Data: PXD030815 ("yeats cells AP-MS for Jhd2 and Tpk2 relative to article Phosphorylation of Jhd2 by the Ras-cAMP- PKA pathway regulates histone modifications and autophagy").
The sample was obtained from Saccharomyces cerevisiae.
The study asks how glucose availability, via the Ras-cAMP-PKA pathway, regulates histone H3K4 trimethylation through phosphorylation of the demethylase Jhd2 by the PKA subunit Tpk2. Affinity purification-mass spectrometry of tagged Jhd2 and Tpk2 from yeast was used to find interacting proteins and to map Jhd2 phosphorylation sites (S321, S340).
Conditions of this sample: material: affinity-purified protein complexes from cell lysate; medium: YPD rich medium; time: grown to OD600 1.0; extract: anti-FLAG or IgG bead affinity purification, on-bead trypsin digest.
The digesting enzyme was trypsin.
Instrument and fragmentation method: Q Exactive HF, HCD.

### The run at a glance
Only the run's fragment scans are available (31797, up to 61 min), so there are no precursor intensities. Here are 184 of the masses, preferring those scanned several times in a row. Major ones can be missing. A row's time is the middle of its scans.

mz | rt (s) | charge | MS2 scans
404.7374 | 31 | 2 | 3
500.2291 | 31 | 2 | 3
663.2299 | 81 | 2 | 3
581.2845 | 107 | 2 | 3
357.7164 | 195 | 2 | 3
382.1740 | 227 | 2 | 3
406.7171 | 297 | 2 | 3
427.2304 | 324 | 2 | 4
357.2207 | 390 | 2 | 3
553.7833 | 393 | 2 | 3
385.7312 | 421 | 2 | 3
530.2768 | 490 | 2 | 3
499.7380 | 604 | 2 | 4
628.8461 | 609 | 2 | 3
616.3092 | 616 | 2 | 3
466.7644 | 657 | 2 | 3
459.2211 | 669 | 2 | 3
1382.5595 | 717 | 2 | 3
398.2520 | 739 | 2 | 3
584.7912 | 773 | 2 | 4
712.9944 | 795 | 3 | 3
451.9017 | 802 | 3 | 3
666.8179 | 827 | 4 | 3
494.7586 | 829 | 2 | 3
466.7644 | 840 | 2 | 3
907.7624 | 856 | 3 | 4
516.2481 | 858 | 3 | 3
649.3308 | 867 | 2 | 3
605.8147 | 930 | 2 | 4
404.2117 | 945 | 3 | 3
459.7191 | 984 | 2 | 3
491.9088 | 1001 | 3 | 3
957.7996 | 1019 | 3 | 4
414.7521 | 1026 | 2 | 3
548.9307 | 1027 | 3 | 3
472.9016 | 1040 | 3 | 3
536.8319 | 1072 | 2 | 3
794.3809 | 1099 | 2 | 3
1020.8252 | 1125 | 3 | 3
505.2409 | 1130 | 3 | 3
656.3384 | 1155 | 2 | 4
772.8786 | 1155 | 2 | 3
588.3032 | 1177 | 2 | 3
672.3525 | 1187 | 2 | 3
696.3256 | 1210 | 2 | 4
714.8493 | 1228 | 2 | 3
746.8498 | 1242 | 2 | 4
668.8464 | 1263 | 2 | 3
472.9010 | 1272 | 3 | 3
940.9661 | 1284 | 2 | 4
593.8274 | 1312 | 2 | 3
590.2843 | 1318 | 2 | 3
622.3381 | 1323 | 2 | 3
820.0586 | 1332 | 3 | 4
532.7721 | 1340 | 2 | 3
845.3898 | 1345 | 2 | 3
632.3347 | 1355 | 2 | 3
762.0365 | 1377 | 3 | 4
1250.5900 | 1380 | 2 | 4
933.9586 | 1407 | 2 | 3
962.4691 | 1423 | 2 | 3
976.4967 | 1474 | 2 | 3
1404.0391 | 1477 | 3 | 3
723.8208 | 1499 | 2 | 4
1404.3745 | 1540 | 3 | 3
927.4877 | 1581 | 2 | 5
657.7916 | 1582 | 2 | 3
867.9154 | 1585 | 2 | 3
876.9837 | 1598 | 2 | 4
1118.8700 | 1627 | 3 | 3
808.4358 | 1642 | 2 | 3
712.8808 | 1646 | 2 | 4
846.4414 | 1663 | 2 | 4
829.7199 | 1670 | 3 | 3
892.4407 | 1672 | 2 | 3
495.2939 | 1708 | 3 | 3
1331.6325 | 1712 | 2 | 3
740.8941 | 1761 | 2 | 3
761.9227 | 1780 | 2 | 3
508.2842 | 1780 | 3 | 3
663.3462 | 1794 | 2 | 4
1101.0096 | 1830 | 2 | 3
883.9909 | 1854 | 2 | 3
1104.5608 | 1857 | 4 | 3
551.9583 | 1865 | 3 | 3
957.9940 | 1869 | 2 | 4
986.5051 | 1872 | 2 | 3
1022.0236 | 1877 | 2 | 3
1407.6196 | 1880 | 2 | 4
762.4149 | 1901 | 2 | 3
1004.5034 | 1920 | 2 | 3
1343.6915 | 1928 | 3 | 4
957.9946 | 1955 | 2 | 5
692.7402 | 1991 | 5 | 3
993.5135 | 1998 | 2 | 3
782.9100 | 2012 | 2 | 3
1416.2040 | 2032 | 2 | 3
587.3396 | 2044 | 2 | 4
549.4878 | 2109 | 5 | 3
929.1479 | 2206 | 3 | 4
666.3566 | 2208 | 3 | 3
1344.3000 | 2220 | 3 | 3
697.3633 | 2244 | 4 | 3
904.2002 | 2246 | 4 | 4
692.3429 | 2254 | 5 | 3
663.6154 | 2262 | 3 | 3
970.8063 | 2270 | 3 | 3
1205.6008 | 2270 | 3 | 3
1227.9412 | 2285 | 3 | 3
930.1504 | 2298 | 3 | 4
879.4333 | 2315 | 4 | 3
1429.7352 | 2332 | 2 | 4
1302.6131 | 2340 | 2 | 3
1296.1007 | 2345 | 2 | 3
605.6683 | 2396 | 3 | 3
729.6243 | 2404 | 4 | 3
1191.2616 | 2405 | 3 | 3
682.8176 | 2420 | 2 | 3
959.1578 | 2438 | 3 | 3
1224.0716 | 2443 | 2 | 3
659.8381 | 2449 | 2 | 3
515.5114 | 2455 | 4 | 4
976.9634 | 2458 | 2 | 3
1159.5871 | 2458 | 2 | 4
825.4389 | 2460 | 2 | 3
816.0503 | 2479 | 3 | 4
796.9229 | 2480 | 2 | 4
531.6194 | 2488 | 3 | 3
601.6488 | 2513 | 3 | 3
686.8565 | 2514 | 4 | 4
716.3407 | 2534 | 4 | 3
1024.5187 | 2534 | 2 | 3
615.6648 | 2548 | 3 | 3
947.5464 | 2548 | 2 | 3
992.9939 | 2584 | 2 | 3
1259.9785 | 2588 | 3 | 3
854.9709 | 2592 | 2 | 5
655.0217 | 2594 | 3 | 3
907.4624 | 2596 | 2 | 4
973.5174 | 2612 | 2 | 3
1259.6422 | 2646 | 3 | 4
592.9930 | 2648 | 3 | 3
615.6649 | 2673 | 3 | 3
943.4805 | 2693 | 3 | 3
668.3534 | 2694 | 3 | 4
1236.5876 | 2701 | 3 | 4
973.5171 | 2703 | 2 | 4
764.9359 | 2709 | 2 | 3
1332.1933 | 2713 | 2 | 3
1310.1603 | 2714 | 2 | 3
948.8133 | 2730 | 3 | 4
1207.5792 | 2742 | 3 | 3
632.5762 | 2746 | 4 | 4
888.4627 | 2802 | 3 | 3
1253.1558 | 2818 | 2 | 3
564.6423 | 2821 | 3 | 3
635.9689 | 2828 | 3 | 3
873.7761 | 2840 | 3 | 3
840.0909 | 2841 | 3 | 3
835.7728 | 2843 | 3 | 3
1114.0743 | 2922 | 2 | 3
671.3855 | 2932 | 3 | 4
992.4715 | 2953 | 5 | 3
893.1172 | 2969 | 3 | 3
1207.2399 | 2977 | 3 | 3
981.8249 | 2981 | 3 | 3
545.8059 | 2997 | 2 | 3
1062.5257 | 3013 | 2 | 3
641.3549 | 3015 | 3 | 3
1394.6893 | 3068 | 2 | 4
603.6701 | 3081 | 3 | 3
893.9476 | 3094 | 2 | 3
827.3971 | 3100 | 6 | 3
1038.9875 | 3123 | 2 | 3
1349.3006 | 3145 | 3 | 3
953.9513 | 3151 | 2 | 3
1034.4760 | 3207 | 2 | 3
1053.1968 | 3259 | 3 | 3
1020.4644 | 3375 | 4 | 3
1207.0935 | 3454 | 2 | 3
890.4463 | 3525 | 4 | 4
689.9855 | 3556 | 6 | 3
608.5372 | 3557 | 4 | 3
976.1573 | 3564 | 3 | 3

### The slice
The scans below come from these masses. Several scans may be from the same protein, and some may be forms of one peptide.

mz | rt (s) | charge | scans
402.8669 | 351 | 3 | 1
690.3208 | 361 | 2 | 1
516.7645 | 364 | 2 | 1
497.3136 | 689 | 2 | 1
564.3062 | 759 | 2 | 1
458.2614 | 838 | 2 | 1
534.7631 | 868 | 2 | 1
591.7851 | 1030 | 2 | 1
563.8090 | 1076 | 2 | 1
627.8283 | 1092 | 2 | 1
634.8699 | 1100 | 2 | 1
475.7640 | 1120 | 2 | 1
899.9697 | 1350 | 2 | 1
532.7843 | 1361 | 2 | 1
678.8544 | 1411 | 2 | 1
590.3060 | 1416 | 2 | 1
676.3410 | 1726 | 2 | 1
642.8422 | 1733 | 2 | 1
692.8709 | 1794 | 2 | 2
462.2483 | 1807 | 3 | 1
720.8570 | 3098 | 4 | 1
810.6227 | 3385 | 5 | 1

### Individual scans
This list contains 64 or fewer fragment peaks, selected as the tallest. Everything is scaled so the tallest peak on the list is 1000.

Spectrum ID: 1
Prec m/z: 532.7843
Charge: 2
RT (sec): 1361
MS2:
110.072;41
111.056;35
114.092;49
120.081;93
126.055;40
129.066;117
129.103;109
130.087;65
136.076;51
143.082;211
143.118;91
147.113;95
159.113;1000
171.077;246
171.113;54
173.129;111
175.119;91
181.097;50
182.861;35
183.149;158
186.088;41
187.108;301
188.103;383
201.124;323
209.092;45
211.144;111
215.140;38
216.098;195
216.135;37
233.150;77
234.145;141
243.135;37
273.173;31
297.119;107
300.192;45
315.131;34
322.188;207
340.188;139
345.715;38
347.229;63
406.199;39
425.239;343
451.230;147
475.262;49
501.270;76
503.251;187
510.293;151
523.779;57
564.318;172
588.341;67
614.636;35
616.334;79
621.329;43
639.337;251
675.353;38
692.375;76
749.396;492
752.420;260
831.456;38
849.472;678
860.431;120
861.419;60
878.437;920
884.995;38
Best hit: NTPLEYLSK
Estimated confidence: 99%
Fragment annotation:
y1-H2O: 129.103
y1-NH3: 130.087
imm Y: 136.076
y1: 147.113
a2: 188.103
b2: 216.098
y2-H2O: 216.135
y2: 234.145
int. PLE: 340.188
y3: 347.229
int. LEY: 406.199
y7^2: 425.239
int. PLEY: 503.251
y4: 510.293
parent-H2O^2: 523.779
int. PLEYL: 616.334
y5-H2O: 621.329
y5: 639.337
y6: 752.420
y7-H2O: 831.456
y7: 849.472

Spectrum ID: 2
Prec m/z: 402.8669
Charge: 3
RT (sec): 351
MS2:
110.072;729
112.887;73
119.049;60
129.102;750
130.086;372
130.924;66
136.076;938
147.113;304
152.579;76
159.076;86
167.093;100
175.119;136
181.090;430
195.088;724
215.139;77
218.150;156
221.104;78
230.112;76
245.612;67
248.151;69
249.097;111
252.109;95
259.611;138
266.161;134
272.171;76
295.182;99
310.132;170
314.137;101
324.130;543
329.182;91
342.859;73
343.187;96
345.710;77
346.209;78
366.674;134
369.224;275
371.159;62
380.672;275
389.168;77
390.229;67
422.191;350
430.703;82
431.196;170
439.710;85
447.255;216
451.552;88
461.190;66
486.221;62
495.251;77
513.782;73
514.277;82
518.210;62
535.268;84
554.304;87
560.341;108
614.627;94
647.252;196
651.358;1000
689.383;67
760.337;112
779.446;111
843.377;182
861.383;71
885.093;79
Best hit: HGH[+57.0215]EELTQAK
Estimated confidence: 50%
Alternatives: H[+57.0215]GHEELTQAK (confidence 10%); [+57.0215]-HGHEELTQAK (confidence 5%)
Too few site-determining ions to place the modification firmly.
Fragment annotation (best match):
imm H: 110.072
y1-H2O: 129.102
y1-NH3: 130.086
y1: 147.113
a2: 167.093
b2: 195.088
int. LT: 215.139
y2: 218.150
int. TQ: 230.112
int. GH[+57.0215]: 252.109
b4^2: 259.611
b5^2: 324.130
y3-NH3: 329.182
y3: 346.209
b3-H2O: 371.159
b6^2: 380.672
b3: 389.168
b7-H2O^2: 422.191
b7^2: 431.196
y4: 447.255
b8-H2O^2: 486.221
b4: 518.210
y9^2: 535.268
y5: 560.341
b5: 647.252
y6: 689.383
b6: 760.337
b7-H2O: 843.377
b7: 861.383

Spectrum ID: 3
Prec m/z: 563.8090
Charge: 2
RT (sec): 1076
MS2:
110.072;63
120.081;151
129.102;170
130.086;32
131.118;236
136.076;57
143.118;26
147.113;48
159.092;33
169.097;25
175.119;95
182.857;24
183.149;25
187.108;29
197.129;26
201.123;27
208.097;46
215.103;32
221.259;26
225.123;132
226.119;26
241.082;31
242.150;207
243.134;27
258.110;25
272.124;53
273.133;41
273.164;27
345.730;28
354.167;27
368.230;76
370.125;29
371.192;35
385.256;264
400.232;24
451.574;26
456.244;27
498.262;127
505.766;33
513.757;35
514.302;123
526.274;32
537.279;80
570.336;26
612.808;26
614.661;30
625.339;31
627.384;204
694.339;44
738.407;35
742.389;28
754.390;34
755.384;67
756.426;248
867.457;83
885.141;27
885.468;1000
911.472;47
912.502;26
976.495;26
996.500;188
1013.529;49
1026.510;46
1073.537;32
Best hit: LQEELEPLR
Estimated confidence: 99%
Fragment annotation:
y1: 175.119
b2-NH3: 225.123
b2: 242.150
int. EL: 243.134
int. QE: 258.110
b3-NH3: 354.167
y3-NH3: 368.230
b3: 371.192
y3: 385.256
y8-H2O^2: 498.262
y4: 514.302
y5: 627.384
y6: 756.426
y7-H2O: 867.457
y7: 885.468
y8-NH3: 996.500
y8: 1013.529

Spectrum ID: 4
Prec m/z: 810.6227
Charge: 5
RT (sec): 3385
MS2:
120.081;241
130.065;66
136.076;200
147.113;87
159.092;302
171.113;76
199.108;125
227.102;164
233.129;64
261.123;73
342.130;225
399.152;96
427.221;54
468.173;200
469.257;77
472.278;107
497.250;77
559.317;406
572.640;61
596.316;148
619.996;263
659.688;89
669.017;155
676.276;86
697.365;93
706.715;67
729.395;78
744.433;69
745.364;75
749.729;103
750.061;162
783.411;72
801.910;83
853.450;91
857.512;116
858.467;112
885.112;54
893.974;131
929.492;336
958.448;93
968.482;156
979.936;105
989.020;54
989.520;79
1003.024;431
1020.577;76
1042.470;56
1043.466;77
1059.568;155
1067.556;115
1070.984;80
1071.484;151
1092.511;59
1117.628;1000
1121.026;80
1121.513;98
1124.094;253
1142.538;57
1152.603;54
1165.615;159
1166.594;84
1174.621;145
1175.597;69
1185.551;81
Best hit: ASDHQHPQLQPIHILAAFIETPEDGSVPYLQNLIEK
Estimated confidence: 90%
Fragment annotation:
imm F: 120.081
imm Y: 136.076
y1: 147.113
int. TP-CO: 171.113
int. TP: 199.108
int. PE: 227.102
int. PY-CO: 233.129
int. PY: 261.123
int. PED: 342.130
int. PEDG: 399.152
b13^3: 497.250
y9^2: 559.317
b15^3: 572.640
b16^3: 596.316
b17^3: 619.996
b18^3: 669.017
b6: 676.276
b19^3: 706.715
int. PYLQNL: 729.395
y6: 744.433
b13^2: 745.364
b20^3: 749.729
b20^3 iso1: 750.061
b21^3: 783.411
b14^2: 801.910
y7: 857.512
b16^2: 893.974
b17^2: 929.492
b18^2: 1003.024
y8: 1020.577
b19^2: 1059.568
y9: 1117.628
b20^2: 1124.094
b10: 1142.538
b21-H2O^2: 1165.615
b21^2: 1174.621

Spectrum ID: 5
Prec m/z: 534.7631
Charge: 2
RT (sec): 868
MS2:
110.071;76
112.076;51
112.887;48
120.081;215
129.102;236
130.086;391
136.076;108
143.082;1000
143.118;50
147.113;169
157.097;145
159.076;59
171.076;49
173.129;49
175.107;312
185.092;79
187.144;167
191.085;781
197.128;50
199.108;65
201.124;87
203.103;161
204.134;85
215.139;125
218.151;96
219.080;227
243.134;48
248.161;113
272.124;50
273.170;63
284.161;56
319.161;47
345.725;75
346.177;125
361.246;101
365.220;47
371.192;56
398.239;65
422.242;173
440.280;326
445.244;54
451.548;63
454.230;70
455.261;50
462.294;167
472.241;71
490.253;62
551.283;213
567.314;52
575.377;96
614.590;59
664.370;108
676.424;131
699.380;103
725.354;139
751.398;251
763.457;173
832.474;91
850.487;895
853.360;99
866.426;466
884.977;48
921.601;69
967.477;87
Best hit: TTDSIEGFAK
Estimated confidence: 99%
Fragment annotation:
imm F: 120.081
y1-H2O: 129.102
y1-NH3: 130.086
y1: 147.113
a2: 175.107
b2-H2O: 185.092
y2-NH3: 201.124
b2: 203.103
y2: 218.151
y3: 365.220
y4: 422.242
y5: 551.283
y6: 664.370
y7: 751.398
y8: 866.426
y9: 967.477

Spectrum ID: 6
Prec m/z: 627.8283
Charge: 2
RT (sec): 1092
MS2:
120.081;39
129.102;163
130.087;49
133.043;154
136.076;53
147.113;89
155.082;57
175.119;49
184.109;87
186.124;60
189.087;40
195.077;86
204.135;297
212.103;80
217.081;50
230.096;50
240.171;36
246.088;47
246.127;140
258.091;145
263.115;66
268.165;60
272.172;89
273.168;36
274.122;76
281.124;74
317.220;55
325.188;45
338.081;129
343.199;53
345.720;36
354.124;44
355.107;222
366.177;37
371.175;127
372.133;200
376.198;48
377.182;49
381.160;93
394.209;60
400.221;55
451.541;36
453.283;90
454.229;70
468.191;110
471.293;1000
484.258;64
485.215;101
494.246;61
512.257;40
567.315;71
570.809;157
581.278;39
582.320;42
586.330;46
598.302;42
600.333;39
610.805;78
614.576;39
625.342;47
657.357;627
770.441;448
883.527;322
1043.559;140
Best hit: NPC[+57.0215]LIGEPGIGK
Estimated confidence: 99%
Fragment annotation:
y1-H2O: 129.102
y1-NH3: 130.087
imm C(cam): 133.043
y1: 147.113
int. PG: 155.082
a2: 184.109
y2-H2O: 186.124
b2-NH3: 195.077
y2: 204.135
b2: 212.103
int. PC[+57.0215]-CO: 230.096
int. C[+57.0215]L-CO: 246.127
int. PC[+57.0215]: 258.091
int. PGI: 268.165
int. C[+57.0215]L: 274.122
y3: 317.220
int. PGIG: 325.188
b3-H2O: 354.124
b3-NH3: 355.107
int. PC[+57.0215]L: 371.175
b3: 372.133
b4-NH3: 468.191
y5: 471.293
int. PC[+57.0215]LI: 484.258
b4: 485.215
y11^2: 570.809
b5-NH3: 581.278
y6-H2O: 582.320
b5: 598.302
y6: 600.333
y7: 657.357
y8: 770.441
y9: 883.527
y10: 1043.559

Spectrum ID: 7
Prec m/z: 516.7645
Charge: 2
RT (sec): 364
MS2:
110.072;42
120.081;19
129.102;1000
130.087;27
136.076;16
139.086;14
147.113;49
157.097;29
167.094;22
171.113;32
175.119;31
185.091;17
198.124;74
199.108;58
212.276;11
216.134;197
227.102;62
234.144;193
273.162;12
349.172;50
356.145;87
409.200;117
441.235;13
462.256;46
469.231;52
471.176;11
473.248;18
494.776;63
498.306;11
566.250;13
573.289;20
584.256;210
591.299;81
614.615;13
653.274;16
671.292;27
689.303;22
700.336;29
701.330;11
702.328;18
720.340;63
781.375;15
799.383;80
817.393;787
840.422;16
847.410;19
Best hit: SKPEELDSK
Estimated confidence: 99%
Fragment annotation:
y1-H2O: 129.102
y1-NH3: 130.087
y1: 147.113
b2-H2O: 198.124
b2-NH3: 199.108
b2: 216.134
int. PE: 227.102
y2: 234.144
y3: 349.172
int. PEE: 356.145
y7^2: 409.200
y4: 462.256
int. PEEL: 469.231
y8^2: 473.248
y5-H2O: 573.289
int. PEELD: 584.256
y5: 591.299
int. PEELDS: 671.292
y6-H2O: 702.328
y6: 720.340
b7-H2O: 781.375
b7: 799.383
y7: 817.393

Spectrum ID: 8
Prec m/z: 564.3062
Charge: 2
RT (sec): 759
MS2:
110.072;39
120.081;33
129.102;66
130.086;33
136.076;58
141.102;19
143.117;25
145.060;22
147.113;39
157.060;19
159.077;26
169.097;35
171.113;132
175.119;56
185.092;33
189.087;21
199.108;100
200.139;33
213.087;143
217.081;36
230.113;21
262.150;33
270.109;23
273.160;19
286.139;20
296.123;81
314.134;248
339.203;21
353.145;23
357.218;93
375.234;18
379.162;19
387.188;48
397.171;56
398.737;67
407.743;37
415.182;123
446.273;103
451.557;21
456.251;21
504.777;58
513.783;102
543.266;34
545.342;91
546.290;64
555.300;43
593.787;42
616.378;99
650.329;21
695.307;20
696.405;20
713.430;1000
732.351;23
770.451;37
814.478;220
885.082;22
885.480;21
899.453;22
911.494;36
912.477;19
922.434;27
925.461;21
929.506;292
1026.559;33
Best hit: TPDTPAVAISR
Estimated confidence: 99%
Fragment annotation:
int. PA-CO: 141.102
int. PA: 169.097
a2: 171.113
y1: 175.119
int. PD-CO: 185.092
int. DT-CO: 189.087
b2: 199.108
int. PD: 213.087
int. DT: 217.081
y2: 262.150
a3: 286.139
b3-H2O: 296.123
b3: 314.134
int. PAVA: 339.203
y7^2: 357.218
y3: 375.234
a4: 387.188
b4-H2O: 397.171
y8-H2O^2: 398.737
y8^2: 407.743
b4: 415.182
y4: 446.273
y9-H2O^2: 456.251
y10-H2O^2: 504.777
y10^2: 513.783
y5: 545.342
parent-H2O^2: 555.300
y6: 616.378
y7-NH3: 696.405
y7: 713.430
y8: 814.478
y9-H2O: 911.494
y9-NH3: 912.477
y9: 929.506
y10: 1026.559

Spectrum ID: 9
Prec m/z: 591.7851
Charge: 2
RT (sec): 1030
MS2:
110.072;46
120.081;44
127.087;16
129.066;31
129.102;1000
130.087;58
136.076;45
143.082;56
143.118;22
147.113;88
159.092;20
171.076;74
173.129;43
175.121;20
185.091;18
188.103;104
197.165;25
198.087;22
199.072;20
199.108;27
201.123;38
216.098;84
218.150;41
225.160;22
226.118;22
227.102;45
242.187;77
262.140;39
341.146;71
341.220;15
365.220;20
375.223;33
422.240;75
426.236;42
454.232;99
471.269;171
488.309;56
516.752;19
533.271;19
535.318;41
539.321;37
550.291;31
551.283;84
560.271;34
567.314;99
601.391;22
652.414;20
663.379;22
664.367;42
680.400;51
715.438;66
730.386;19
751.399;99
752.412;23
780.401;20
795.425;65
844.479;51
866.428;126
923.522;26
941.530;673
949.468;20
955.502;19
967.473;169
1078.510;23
Compared with scan 5, this peptide measures about 114.04 Da heavier. The peaks in common include that scan's y2, y3, y4, y5, y6, y7, y8 and y9.
Best hit: NTTDSIEGFAK
Estimated confidence: 99%
Fragment annotation:
imm F: 120.081
y1-H2O: 129.102
y1-NH3: 130.087
y1: 147.113
a2: 188.103
b2-H2O: 198.087
b2-NH3: 199.072
y2-NH3: 201.123
b2: 216.098
y2: 218.150
y3: 365.220
y4: 422.240
y5-H2O: 533.271
y5: 551.283
y6: 664.367
y7: 751.399
y8: 866.428
y9-H2O: 949.468
y9: 967.473

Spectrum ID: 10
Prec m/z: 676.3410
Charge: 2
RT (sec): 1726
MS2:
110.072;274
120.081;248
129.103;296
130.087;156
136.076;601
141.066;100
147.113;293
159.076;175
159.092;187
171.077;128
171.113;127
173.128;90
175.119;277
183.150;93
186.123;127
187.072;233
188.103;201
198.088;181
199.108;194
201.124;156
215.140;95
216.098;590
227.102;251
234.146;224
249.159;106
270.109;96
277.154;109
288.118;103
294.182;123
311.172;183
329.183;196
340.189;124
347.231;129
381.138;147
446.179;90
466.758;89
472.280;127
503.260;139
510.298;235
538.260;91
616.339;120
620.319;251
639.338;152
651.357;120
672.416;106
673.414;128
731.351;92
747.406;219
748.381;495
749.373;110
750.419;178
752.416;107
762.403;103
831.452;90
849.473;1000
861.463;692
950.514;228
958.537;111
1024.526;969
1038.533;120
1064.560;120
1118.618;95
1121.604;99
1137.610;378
Relative to scan 1, this peptide measures about 287.11 Da heavier. The peaks in common include that scan's y1, y2, y3, y4, y5, y6 and y7.
Best hit: ADTNTPLEYLSK
Estimated confidence: 99%
Fragment annotation:
y1-H2O: 129.103
y1-NH3: 130.087
imm Y: 136.076
y1: 147.113
a2: 159.076
b2: 187.072
y2: 234.146
b3-H2O: 270.109
b3: 288.118
int. PLE: 340.189
y3: 347.231
y8-H2O^2: 466.758
y4: 510.298
int. PLEYL: 616.339
y5: 639.338
y6: 752.416
y7-H2O: 831.452
y7: 849.473
y8: 950.514
y9: 1064.560

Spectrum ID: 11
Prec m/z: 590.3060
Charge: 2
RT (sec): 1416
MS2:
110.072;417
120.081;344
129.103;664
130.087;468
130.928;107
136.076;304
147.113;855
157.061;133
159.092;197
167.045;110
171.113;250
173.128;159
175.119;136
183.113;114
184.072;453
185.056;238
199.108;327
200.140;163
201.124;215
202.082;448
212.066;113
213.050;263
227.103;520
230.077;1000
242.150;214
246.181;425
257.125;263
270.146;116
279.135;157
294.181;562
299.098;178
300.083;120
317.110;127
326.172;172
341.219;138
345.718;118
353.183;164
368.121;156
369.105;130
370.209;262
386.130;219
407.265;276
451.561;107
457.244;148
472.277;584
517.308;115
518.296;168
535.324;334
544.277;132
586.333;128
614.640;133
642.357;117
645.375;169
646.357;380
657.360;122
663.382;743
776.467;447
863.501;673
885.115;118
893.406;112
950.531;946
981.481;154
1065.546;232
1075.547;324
Best hit: NDSSIQQIFK
Estimated confidence: 99%
Fragment annotation:
imm F: 120.081
y1-H2O: 129.103
y1-NH3: 130.087
y1: 147.113
int. SI-CO: 173.128
int. SI-H2O: 183.113
int. SI: 201.124
a2: 202.082
b2-H2O: 212.066
b2-NH3: 213.050
b2: 230.077
int. IQ: 242.150
int. QQ: 257.125
y2: 294.181
b3-H2O: 299.098
b3-NH3: 300.083
b3: 317.110
int. IQQ: 370.209
b4-H2O: 386.130
y3: 407.265
y4-NH3: 518.296
y4: 535.324
y5-NH3: 646.357
y5: 663.382
y6: 776.467
y7: 863.501
y8: 950.531

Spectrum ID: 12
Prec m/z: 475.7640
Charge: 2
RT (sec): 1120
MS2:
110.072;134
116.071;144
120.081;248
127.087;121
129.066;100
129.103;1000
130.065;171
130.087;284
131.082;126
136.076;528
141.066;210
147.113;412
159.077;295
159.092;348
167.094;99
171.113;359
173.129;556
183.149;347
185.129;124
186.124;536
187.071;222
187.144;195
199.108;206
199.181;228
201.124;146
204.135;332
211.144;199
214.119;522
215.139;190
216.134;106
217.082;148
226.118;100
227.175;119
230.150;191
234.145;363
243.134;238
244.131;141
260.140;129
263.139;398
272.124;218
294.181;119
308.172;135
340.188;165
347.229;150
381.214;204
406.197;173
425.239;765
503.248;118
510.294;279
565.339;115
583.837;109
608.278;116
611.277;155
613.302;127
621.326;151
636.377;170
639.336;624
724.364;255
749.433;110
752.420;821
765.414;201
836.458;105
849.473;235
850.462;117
Against scan 1, this peptide measures about 114.04 Da lighter. Recurring here: that scan's y1, y2, y3, y4, y5, y6, y7 and y7^2.
Best hit: TPLEYLSK
Estimated confidence: 99%
Fragment annotation:
y1-H2O: 129.103
y1-NH3: 130.087
imm Y: 136.076
y1: 147.113
a2: 171.113
b2: 199.108
y2-H2O: 216.134
y2: 234.145
b3-H2O: 294.181
int. PLE: 340.188
y3: 347.229
int. LEY: 406.197
y7^2: 425.239
int. PLEY: 503.248
y4: 510.294
y5-H2O: 621.326
y5: 639.336
y6: 752.420
y7: 849.473

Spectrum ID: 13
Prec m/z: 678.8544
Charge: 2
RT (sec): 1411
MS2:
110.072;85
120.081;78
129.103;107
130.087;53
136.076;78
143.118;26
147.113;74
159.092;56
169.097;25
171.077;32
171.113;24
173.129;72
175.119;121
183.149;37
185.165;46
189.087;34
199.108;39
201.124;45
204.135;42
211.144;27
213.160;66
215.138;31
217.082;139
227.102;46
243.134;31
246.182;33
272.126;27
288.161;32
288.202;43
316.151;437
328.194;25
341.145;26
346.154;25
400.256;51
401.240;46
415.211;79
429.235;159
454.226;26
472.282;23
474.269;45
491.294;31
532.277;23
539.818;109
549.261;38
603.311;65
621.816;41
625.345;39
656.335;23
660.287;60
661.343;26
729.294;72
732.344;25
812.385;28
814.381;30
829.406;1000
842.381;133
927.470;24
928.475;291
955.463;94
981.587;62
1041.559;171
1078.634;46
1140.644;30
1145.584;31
Best hit: TDVIVPEEGELR
Estimated confidence: 99%
Fragment annotation:
y1: 175.119
int. VI-CO: 185.165
a2: 189.087
int. PE-CO: 199.108
int. VI: 213.160
int. EL-CO: 215.138
b2: 217.082
int. PE: 227.102
int. EL: 243.134
a3: 288.161
y2: 288.202
b3: 316.151
a4: 401.240
y7^2: 415.211
b4: 429.235
y4: 474.269
y5: 603.311
y6: 732.344
y7-NH3: 812.385
y7: 829.406
y8: 928.475
y9: 1041.559

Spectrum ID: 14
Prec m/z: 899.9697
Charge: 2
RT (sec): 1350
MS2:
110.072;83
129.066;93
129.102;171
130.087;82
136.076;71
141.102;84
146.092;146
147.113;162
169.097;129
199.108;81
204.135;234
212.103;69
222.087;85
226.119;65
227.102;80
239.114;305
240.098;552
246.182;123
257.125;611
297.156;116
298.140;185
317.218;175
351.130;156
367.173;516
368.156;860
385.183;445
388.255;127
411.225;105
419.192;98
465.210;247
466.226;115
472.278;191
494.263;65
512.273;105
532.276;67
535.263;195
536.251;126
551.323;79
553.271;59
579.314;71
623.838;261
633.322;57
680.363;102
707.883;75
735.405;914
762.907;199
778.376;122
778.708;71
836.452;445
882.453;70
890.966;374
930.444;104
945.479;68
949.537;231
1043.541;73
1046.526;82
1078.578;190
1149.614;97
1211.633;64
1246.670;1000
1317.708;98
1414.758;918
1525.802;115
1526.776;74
Best hit: QQQPAPAEITPSYALGK
Estimated confidence: 99%
Fragment annotation:
y1-H2O: 129.102
y1-NH3: 130.087
imm Y: 136.076
int. PA-CO: 141.102
y1: 147.113
int. PA: 169.097
int. TP: 199.108
y2: 204.135
int. QP: 226.119
b2-H2O: 239.114
b2-NH3: 240.098
b2: 257.125
int. QPA: 297.156
int. PAE: 298.140
y3: 317.218
b3-H2O: 367.173
b3-NH3: 368.156
b3: 385.183
y4: 388.255
int. PAEI: 411.225
int. PSYA: 419.192
b4-NH3: 465.210
int. PAPAE: 466.226
int. PAEIT: 512.273
int. PSYAL: 532.276
b5-H2O: 535.263
b5-NH3: 536.251
y5: 551.323
b5: 553.271
int. PAPAEI: 579.314
y12^2: 623.838
y14^2: 707.883
y7: 735.405
y15-H2O^2: 762.907
y8: 836.452
parent-H2O^2: 890.966
b9-H2O: 945.479
y9: 949.537
b10-H2O: 1046.526
y10: 1078.578
y11: 1149.614
y12: 1246.670
y13: 1317.708
y14: 1414.758
y15-NH3: 1525.802

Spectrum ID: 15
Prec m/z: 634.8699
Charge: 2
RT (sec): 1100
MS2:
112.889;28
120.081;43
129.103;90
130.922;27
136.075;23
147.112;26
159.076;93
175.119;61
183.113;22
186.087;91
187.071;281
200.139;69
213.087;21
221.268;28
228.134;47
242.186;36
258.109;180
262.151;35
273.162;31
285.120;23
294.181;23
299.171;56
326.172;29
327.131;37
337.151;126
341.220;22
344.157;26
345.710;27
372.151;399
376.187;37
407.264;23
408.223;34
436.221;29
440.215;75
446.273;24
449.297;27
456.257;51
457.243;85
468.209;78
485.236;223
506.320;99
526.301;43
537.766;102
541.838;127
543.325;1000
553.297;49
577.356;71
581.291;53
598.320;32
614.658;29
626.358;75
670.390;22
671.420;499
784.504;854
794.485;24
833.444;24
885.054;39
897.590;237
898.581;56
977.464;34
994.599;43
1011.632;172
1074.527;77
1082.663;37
Best hit: DAANILKPALSR
Estimated confidence: 99%
Fragment annotation:
a2: 159.076
y1: 175.119
int. AN: 186.087
b2: 187.071
int. NI-CO: 200.139
int. NI: 228.134
int. LK: 242.186
b3: 258.109
y2: 262.151
int. ANI: 299.171
int. NIL: 341.220
a4: 344.157
b4: 372.151
y4: 446.273
y8^2: 449.297
a5: 457.243
b5-NH3: 468.209
b5: 485.236
y9^2: 506.320
y5-NH3: 526.301
y10^2: 541.838
y5: 543.325
y11^2: 577.356
b6-NH3: 581.291
b6: 598.320
parent-NH3^2: 626.358
y6: 671.420
y7: 784.504
y8: 897.590
y9-NH3: 994.599
y9: 1011.632
y10: 1082.663

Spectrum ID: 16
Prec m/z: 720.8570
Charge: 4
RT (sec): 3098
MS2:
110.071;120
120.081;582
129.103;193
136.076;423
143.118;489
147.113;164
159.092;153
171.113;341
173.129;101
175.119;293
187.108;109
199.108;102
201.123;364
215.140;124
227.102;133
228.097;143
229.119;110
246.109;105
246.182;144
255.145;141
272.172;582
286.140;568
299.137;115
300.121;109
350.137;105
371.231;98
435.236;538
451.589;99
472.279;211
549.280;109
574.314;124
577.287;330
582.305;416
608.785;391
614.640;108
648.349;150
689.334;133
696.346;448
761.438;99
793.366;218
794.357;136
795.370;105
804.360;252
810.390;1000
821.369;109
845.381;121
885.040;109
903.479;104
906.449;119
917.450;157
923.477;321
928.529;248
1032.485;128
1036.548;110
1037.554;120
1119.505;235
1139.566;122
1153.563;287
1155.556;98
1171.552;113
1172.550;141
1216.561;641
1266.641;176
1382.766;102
Best hit: GLDIPNVTHVINYDLPSDIDDYVHR
Estimated confidence: 90%
Fragment annotation:
imm H: 110.071
imm Y: 136.076
a2: 143.118
b2: 171.113
y1: 175.119
b3: 286.140
int. PSD: 300.121
int. PNVTH: 549.280
y4: 574.314
y10^2: 608.785
int. PNVTHV: 648.349
y5: 689.334
y13-H2O^2: 795.370
y6: 804.360
y7: 917.450
y8: 1032.485
y9: 1119.505
y10: 1216.561

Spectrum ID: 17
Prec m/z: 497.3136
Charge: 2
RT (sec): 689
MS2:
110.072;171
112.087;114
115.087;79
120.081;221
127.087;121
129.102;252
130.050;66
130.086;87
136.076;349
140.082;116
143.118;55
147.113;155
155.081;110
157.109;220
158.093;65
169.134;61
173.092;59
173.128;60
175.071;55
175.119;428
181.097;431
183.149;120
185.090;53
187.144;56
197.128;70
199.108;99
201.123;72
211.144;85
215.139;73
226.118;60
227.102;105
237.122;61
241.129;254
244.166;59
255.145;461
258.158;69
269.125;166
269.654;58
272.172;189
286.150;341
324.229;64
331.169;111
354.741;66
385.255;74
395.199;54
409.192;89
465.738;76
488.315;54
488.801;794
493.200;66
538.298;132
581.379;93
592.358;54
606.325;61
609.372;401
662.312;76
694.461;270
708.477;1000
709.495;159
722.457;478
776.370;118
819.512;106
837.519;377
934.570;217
Best hit: REPIIIPR
Estimated confidence: 98%
Fragment annotation:
imm R-NH3: 112.087
y1-H2O: 157.109
y1-NH3: 158.093
y1: 175.119
int. PI-CO: 183.149
int. EP-CO: 199.108
int. PI: 211.144
int. EP: 227.102
y2-NH3: 255.145
a2: 258.158
b2-NH3: 269.125
y2: 272.172
b2: 286.150
int. PII: 324.229
y6^2: 354.741
y3: 385.255
parent-NH3^2: 488.801
a5: 581.379
b5: 609.372
a6: 694.461
y6: 708.477
b6: 722.457
b7: 819.512
y7: 837.519

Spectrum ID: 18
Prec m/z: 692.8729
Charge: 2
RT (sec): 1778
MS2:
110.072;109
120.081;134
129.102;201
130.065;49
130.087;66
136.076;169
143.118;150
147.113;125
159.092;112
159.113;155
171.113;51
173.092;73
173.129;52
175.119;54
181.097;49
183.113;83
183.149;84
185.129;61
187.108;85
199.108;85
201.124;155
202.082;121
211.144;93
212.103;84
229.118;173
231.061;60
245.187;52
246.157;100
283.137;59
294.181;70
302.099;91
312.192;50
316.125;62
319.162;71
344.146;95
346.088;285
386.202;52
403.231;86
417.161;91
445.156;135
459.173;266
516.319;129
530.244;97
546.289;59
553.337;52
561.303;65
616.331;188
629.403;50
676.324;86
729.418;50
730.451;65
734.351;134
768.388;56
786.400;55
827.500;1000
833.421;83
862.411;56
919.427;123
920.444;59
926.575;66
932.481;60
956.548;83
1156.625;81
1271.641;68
Best hit: IDDDVPTILQGAK
Estimated confidence: 99%
Fragment annotation:
y1-H2O: 129.102
y1-NH3: 130.087
y1: 147.113
a2: 201.124
b2: 229.118
int. PTI-H2O: 294.181
int. PTI: 312.192
b3: 344.146
int. DDD: 346.088
y4-NH3: 386.202
y4: 403.231
int. DDDV: 445.156
b4: 459.173
y5: 516.319
int. PTILQ: 553.337
y6: 629.403
y7: 730.451
y8: 827.500
y9: 926.575
y11: 1156.625
y12: 1271.641

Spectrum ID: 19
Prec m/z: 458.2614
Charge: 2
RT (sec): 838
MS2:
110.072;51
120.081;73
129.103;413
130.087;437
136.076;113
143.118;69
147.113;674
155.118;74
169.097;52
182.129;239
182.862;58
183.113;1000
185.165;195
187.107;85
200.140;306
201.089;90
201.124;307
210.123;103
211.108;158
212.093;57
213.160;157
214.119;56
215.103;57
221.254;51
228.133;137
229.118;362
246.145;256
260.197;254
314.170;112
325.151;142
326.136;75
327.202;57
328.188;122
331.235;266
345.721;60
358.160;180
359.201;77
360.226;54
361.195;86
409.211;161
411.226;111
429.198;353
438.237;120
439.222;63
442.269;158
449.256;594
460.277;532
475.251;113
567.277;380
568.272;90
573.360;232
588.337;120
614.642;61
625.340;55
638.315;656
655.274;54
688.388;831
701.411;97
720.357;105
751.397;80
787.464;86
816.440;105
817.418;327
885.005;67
Best hit: QVDIEAIK
Estimated confidence: 99%
Fragment annotation:
y1-H2O: 129.103
y1-NH3: 130.087
y1: 147.113
int. VD-CO: 187.107
a2: 200.140
int. EA: 201.089
int. DI-CO: 201.124
b2-H2O: 210.123
b2-NH3: 211.108
int. VD: 215.103
b2: 228.133
int. DI: 229.118
y2: 260.197
int. IEA: 314.170
b3-H2O: 325.151
b3-NH3: 326.136
int. VDI: 328.188
y3: 331.235
int. DIE: 358.160
int. DIEA: 429.198
b4-H2O: 438.237
b4-NH3: 439.222
y4-H2O: 442.269
parent-H2O^2: 449.256
y4: 460.277
b5-H2O: 567.277
y5: 573.360
b6-H2O: 638.315
y6: 688.388
b7-H2O: 751.397
y7: 787.464

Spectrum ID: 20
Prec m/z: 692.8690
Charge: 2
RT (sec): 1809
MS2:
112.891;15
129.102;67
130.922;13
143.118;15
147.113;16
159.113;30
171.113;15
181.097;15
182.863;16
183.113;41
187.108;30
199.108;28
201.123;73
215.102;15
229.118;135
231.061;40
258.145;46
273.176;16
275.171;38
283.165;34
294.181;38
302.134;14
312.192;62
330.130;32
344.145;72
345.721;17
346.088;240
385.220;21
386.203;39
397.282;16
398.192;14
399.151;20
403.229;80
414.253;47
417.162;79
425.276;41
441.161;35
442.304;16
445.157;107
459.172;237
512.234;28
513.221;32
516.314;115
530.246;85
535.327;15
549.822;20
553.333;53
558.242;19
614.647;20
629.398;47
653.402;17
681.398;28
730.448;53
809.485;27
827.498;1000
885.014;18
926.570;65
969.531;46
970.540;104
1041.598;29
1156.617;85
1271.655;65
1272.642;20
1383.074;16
The same precursor as scan 18. Recurring here: that scan's y4, y5, y6, y7, y8, y9, y11 and y12.
Best hit: IDDDVPTILQGAK
Estimated confidence: 99%
Fragment annotation:
y1-H2O: 129.102
y1: 147.113
int. PT-CO: 171.113
int. PT-H2O: 181.097
int. DV-CO: 187.108
int. PT: 199.108
a2: 201.123
int. DV: 215.102
b2: 229.118
int. DD: 231.061
y3-NH3: 258.145
y3: 275.171
int. PTI-H2O: 294.181
int. PTI: 312.192
int. DDV: 330.130
b3: 344.145
int. DDD: 346.088
y4-H2O: 385.220
y4-NH3: 386.203
y4: 403.229
y8^2: 414.253
int. PTIL: 425.276
b4-H2O: 441.161
int. DDDV: 445.157
b4: 459.172
y5: 516.314
a5: 530.246
int. PTILQ: 553.333
b5: 558.242
y6: 629.398
y7: 730.448
y8-H2O: 809.485
y8: 827.498
y9: 926.570
y10: 1041.598
y11: 1156.617
y12: 1271.655

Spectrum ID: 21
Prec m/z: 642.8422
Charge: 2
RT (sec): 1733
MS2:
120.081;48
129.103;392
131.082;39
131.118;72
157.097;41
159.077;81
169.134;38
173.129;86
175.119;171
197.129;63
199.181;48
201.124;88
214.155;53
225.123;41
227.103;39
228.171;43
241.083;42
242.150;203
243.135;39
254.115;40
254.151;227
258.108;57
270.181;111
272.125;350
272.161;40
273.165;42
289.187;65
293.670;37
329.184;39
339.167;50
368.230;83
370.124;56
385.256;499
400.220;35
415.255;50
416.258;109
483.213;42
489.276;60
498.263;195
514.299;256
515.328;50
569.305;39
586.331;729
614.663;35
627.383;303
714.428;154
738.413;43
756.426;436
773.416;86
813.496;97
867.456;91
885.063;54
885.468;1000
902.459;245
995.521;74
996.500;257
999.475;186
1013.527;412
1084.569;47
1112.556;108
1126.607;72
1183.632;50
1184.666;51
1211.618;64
Against scan 3, this peptide measures about 158.07 Da heavier. Recurring here: scan 3's y1, y3, y4, y5, y6, y7 and y8. Moved by the same mass: scan 3's b2 to 400.220 (b4 here).
Best hit: ASLQEELEPLR
Estimated confidence: 99%
Fragment annotation:
a2: 131.082
b2: 159.077
int. SL-CO: 173.129
y1: 175.119
int. SL: 201.124
int. LQ-CO: 214.155
int. EL-H2O: 225.123
int. EP: 227.103
int. LQ: 242.150
int. EL: 243.135
b3-H2O: 254.151
int. QE: 258.108
b3: 272.161
int. SLQ: 329.184
y3-NH3: 368.230
y3: 385.256
b4: 400.220
y8-H2O^2: 498.263
y4: 514.299
y5: 627.383
y6-H2O: 738.413
y6: 756.426
y7-H2O: 867.456
y7: 885.468
y8-H2O: 995.521
y8-NH3: 996.500
y8: 1013.527
y9: 1126.607

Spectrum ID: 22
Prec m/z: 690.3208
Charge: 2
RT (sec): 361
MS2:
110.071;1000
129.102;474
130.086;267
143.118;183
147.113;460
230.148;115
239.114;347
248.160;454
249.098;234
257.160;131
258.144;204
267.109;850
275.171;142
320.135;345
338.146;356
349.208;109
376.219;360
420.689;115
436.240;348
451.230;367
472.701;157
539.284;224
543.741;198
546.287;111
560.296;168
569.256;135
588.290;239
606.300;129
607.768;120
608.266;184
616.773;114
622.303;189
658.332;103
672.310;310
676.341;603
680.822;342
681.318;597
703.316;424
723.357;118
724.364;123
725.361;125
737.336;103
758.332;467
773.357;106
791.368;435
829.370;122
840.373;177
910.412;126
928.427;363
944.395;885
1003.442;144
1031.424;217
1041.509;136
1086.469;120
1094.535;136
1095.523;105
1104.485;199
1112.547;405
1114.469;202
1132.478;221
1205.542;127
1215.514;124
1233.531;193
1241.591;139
Best hit: LERDEDADSTTK
Estimated confidence: 99%
Fragment annotation:
y1-H2O: 129.102
y1-NH3: 130.086
y1: 147.113
y2-H2O: 230.148
y2: 248.160
y3: 349.208
y4: 436.240
b8^2: 472.701
y10^2: 569.256
b11-H2O^2: 608.266
y6: 622.303
parent-H2O^2: 681.318
y7: 737.336
b6: 758.332
b7: 829.370
b8: 944.395
b9: 1031.424
a10: 1104.485
b10-H2O: 1114.469
b10: 1132.478
b11-H2O: 1215.514
b11: 1233.531

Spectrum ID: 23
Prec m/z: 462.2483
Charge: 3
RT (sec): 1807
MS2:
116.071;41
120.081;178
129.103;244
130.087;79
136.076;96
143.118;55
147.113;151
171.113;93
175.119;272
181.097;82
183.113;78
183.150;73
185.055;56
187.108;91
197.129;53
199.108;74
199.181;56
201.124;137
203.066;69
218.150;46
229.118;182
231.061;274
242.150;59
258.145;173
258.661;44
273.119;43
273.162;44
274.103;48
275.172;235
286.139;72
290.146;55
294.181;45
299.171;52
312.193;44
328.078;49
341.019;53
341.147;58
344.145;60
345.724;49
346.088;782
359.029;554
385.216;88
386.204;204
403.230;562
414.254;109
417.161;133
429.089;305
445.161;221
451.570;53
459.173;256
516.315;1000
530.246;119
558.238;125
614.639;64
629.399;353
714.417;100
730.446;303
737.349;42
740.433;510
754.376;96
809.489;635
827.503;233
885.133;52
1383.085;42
Same neutral mass as scan 20, in a different charge state and at about the same time. The peaks in common include scan 20's y1, y3, y4, y5, y6, y7, y8 and y8^2.
Best hit: IDDDVPTILQGAK
Estimated confidence: 99%
Fragment annotation:
y1-H2O: 129.103
y1-NH3: 130.087
y1: 147.113
int. PT-CO: 171.113
int. PT-H2O: 181.097
int. VP: 197.129
int. PT: 199.108
a2: 201.124
int. DD-CO: 203.066
y2: 218.150
b2: 229.118
int. DD: 231.061
int. LQ: 242.150
y3-NH3: 258.145
y5^2: 258.661
y3: 275.172
int. PTI-H2O: 294.181
int. LQG: 299.171
int. PTI: 312.193
b3: 344.145
int. DDD: 346.088
y4-NH3: 386.204
y4: 403.230
y8^2: 414.254
int. DDDV: 445.161
b4: 459.173
y5: 516.315
a5: 530.246
b5: 558.238
y6: 629.399
y7: 730.446
y8-H2O: 809.489
y8: 827.503

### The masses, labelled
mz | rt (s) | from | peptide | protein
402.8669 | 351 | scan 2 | HGH[+57.0215]EELTQAK (uncertain) | HSP104, if the peptide is right
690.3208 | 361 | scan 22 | LERDEDADSTTK | HSP104
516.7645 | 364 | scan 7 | SKPEELDSK | HSP104
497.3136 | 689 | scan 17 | REPIIIPR | IDP2
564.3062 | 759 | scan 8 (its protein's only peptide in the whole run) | TPDTPAVAISR | DPH5 (rests on one peptide)
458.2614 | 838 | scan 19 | QVDIEAIK | HSP104
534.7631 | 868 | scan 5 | TTDSIEGFAK | IDP2
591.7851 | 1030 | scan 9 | NTTDSIEGFAK | IDP2
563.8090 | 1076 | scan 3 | LQEELEPLR | HSP104
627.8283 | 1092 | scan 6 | NPC[+57.0215]LIGEPGIGK | HSP104
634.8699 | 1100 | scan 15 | DAANILKPALSR | HSP104
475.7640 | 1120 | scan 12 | TPLEYLSK | HSP104
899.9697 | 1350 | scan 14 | QQQPAPAEITPSYALGK | HSP104
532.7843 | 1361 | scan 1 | NTPLEYLSK | HSP104
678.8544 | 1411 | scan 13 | TDVIVPEEGELR | IDP2
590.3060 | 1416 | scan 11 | NDSSIQQIFK | HSP104
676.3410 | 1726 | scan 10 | ADTNTPLEYLSK | HSP104
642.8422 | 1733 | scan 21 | ASLQEELEPLR | HSP104
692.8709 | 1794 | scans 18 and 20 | IDDDVPTILQGAK | HSP104
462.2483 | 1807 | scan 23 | IDDDVPTILQGAK | HSP104
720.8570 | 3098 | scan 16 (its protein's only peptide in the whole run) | GLDIPNVTHVINYDLPSDIDDYVHR | DBP1 (rests on one peptide)
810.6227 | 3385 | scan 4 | ASDHQHPQLQPIHILAAFIETPEDGSVPYLQNLIEK | HSP104

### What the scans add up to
- Scans 1, 3, 4, 6, 7, 10, 11, 12, 14, 15, 18, 19, 20, 21, 22 and 23: 14 peptides of Heat shock protein 104 (HSP104, P31539). These scans cover residues 22-57, 78-94, 122-131, 134-141, 158-169, 207-218, 230-242, 296-307, 409-417, 431-442 and 453-463 of its 908 residues. Scan 2 may belong here too.
- Scans 5, 9, 13 and 17: 4 peptides of Isocitrate dehydrogenase [NADP] cytoplasmic (IDP2, P41939). These scans cover residues 109-116, 142-153 and 184-194 of its 412 residues.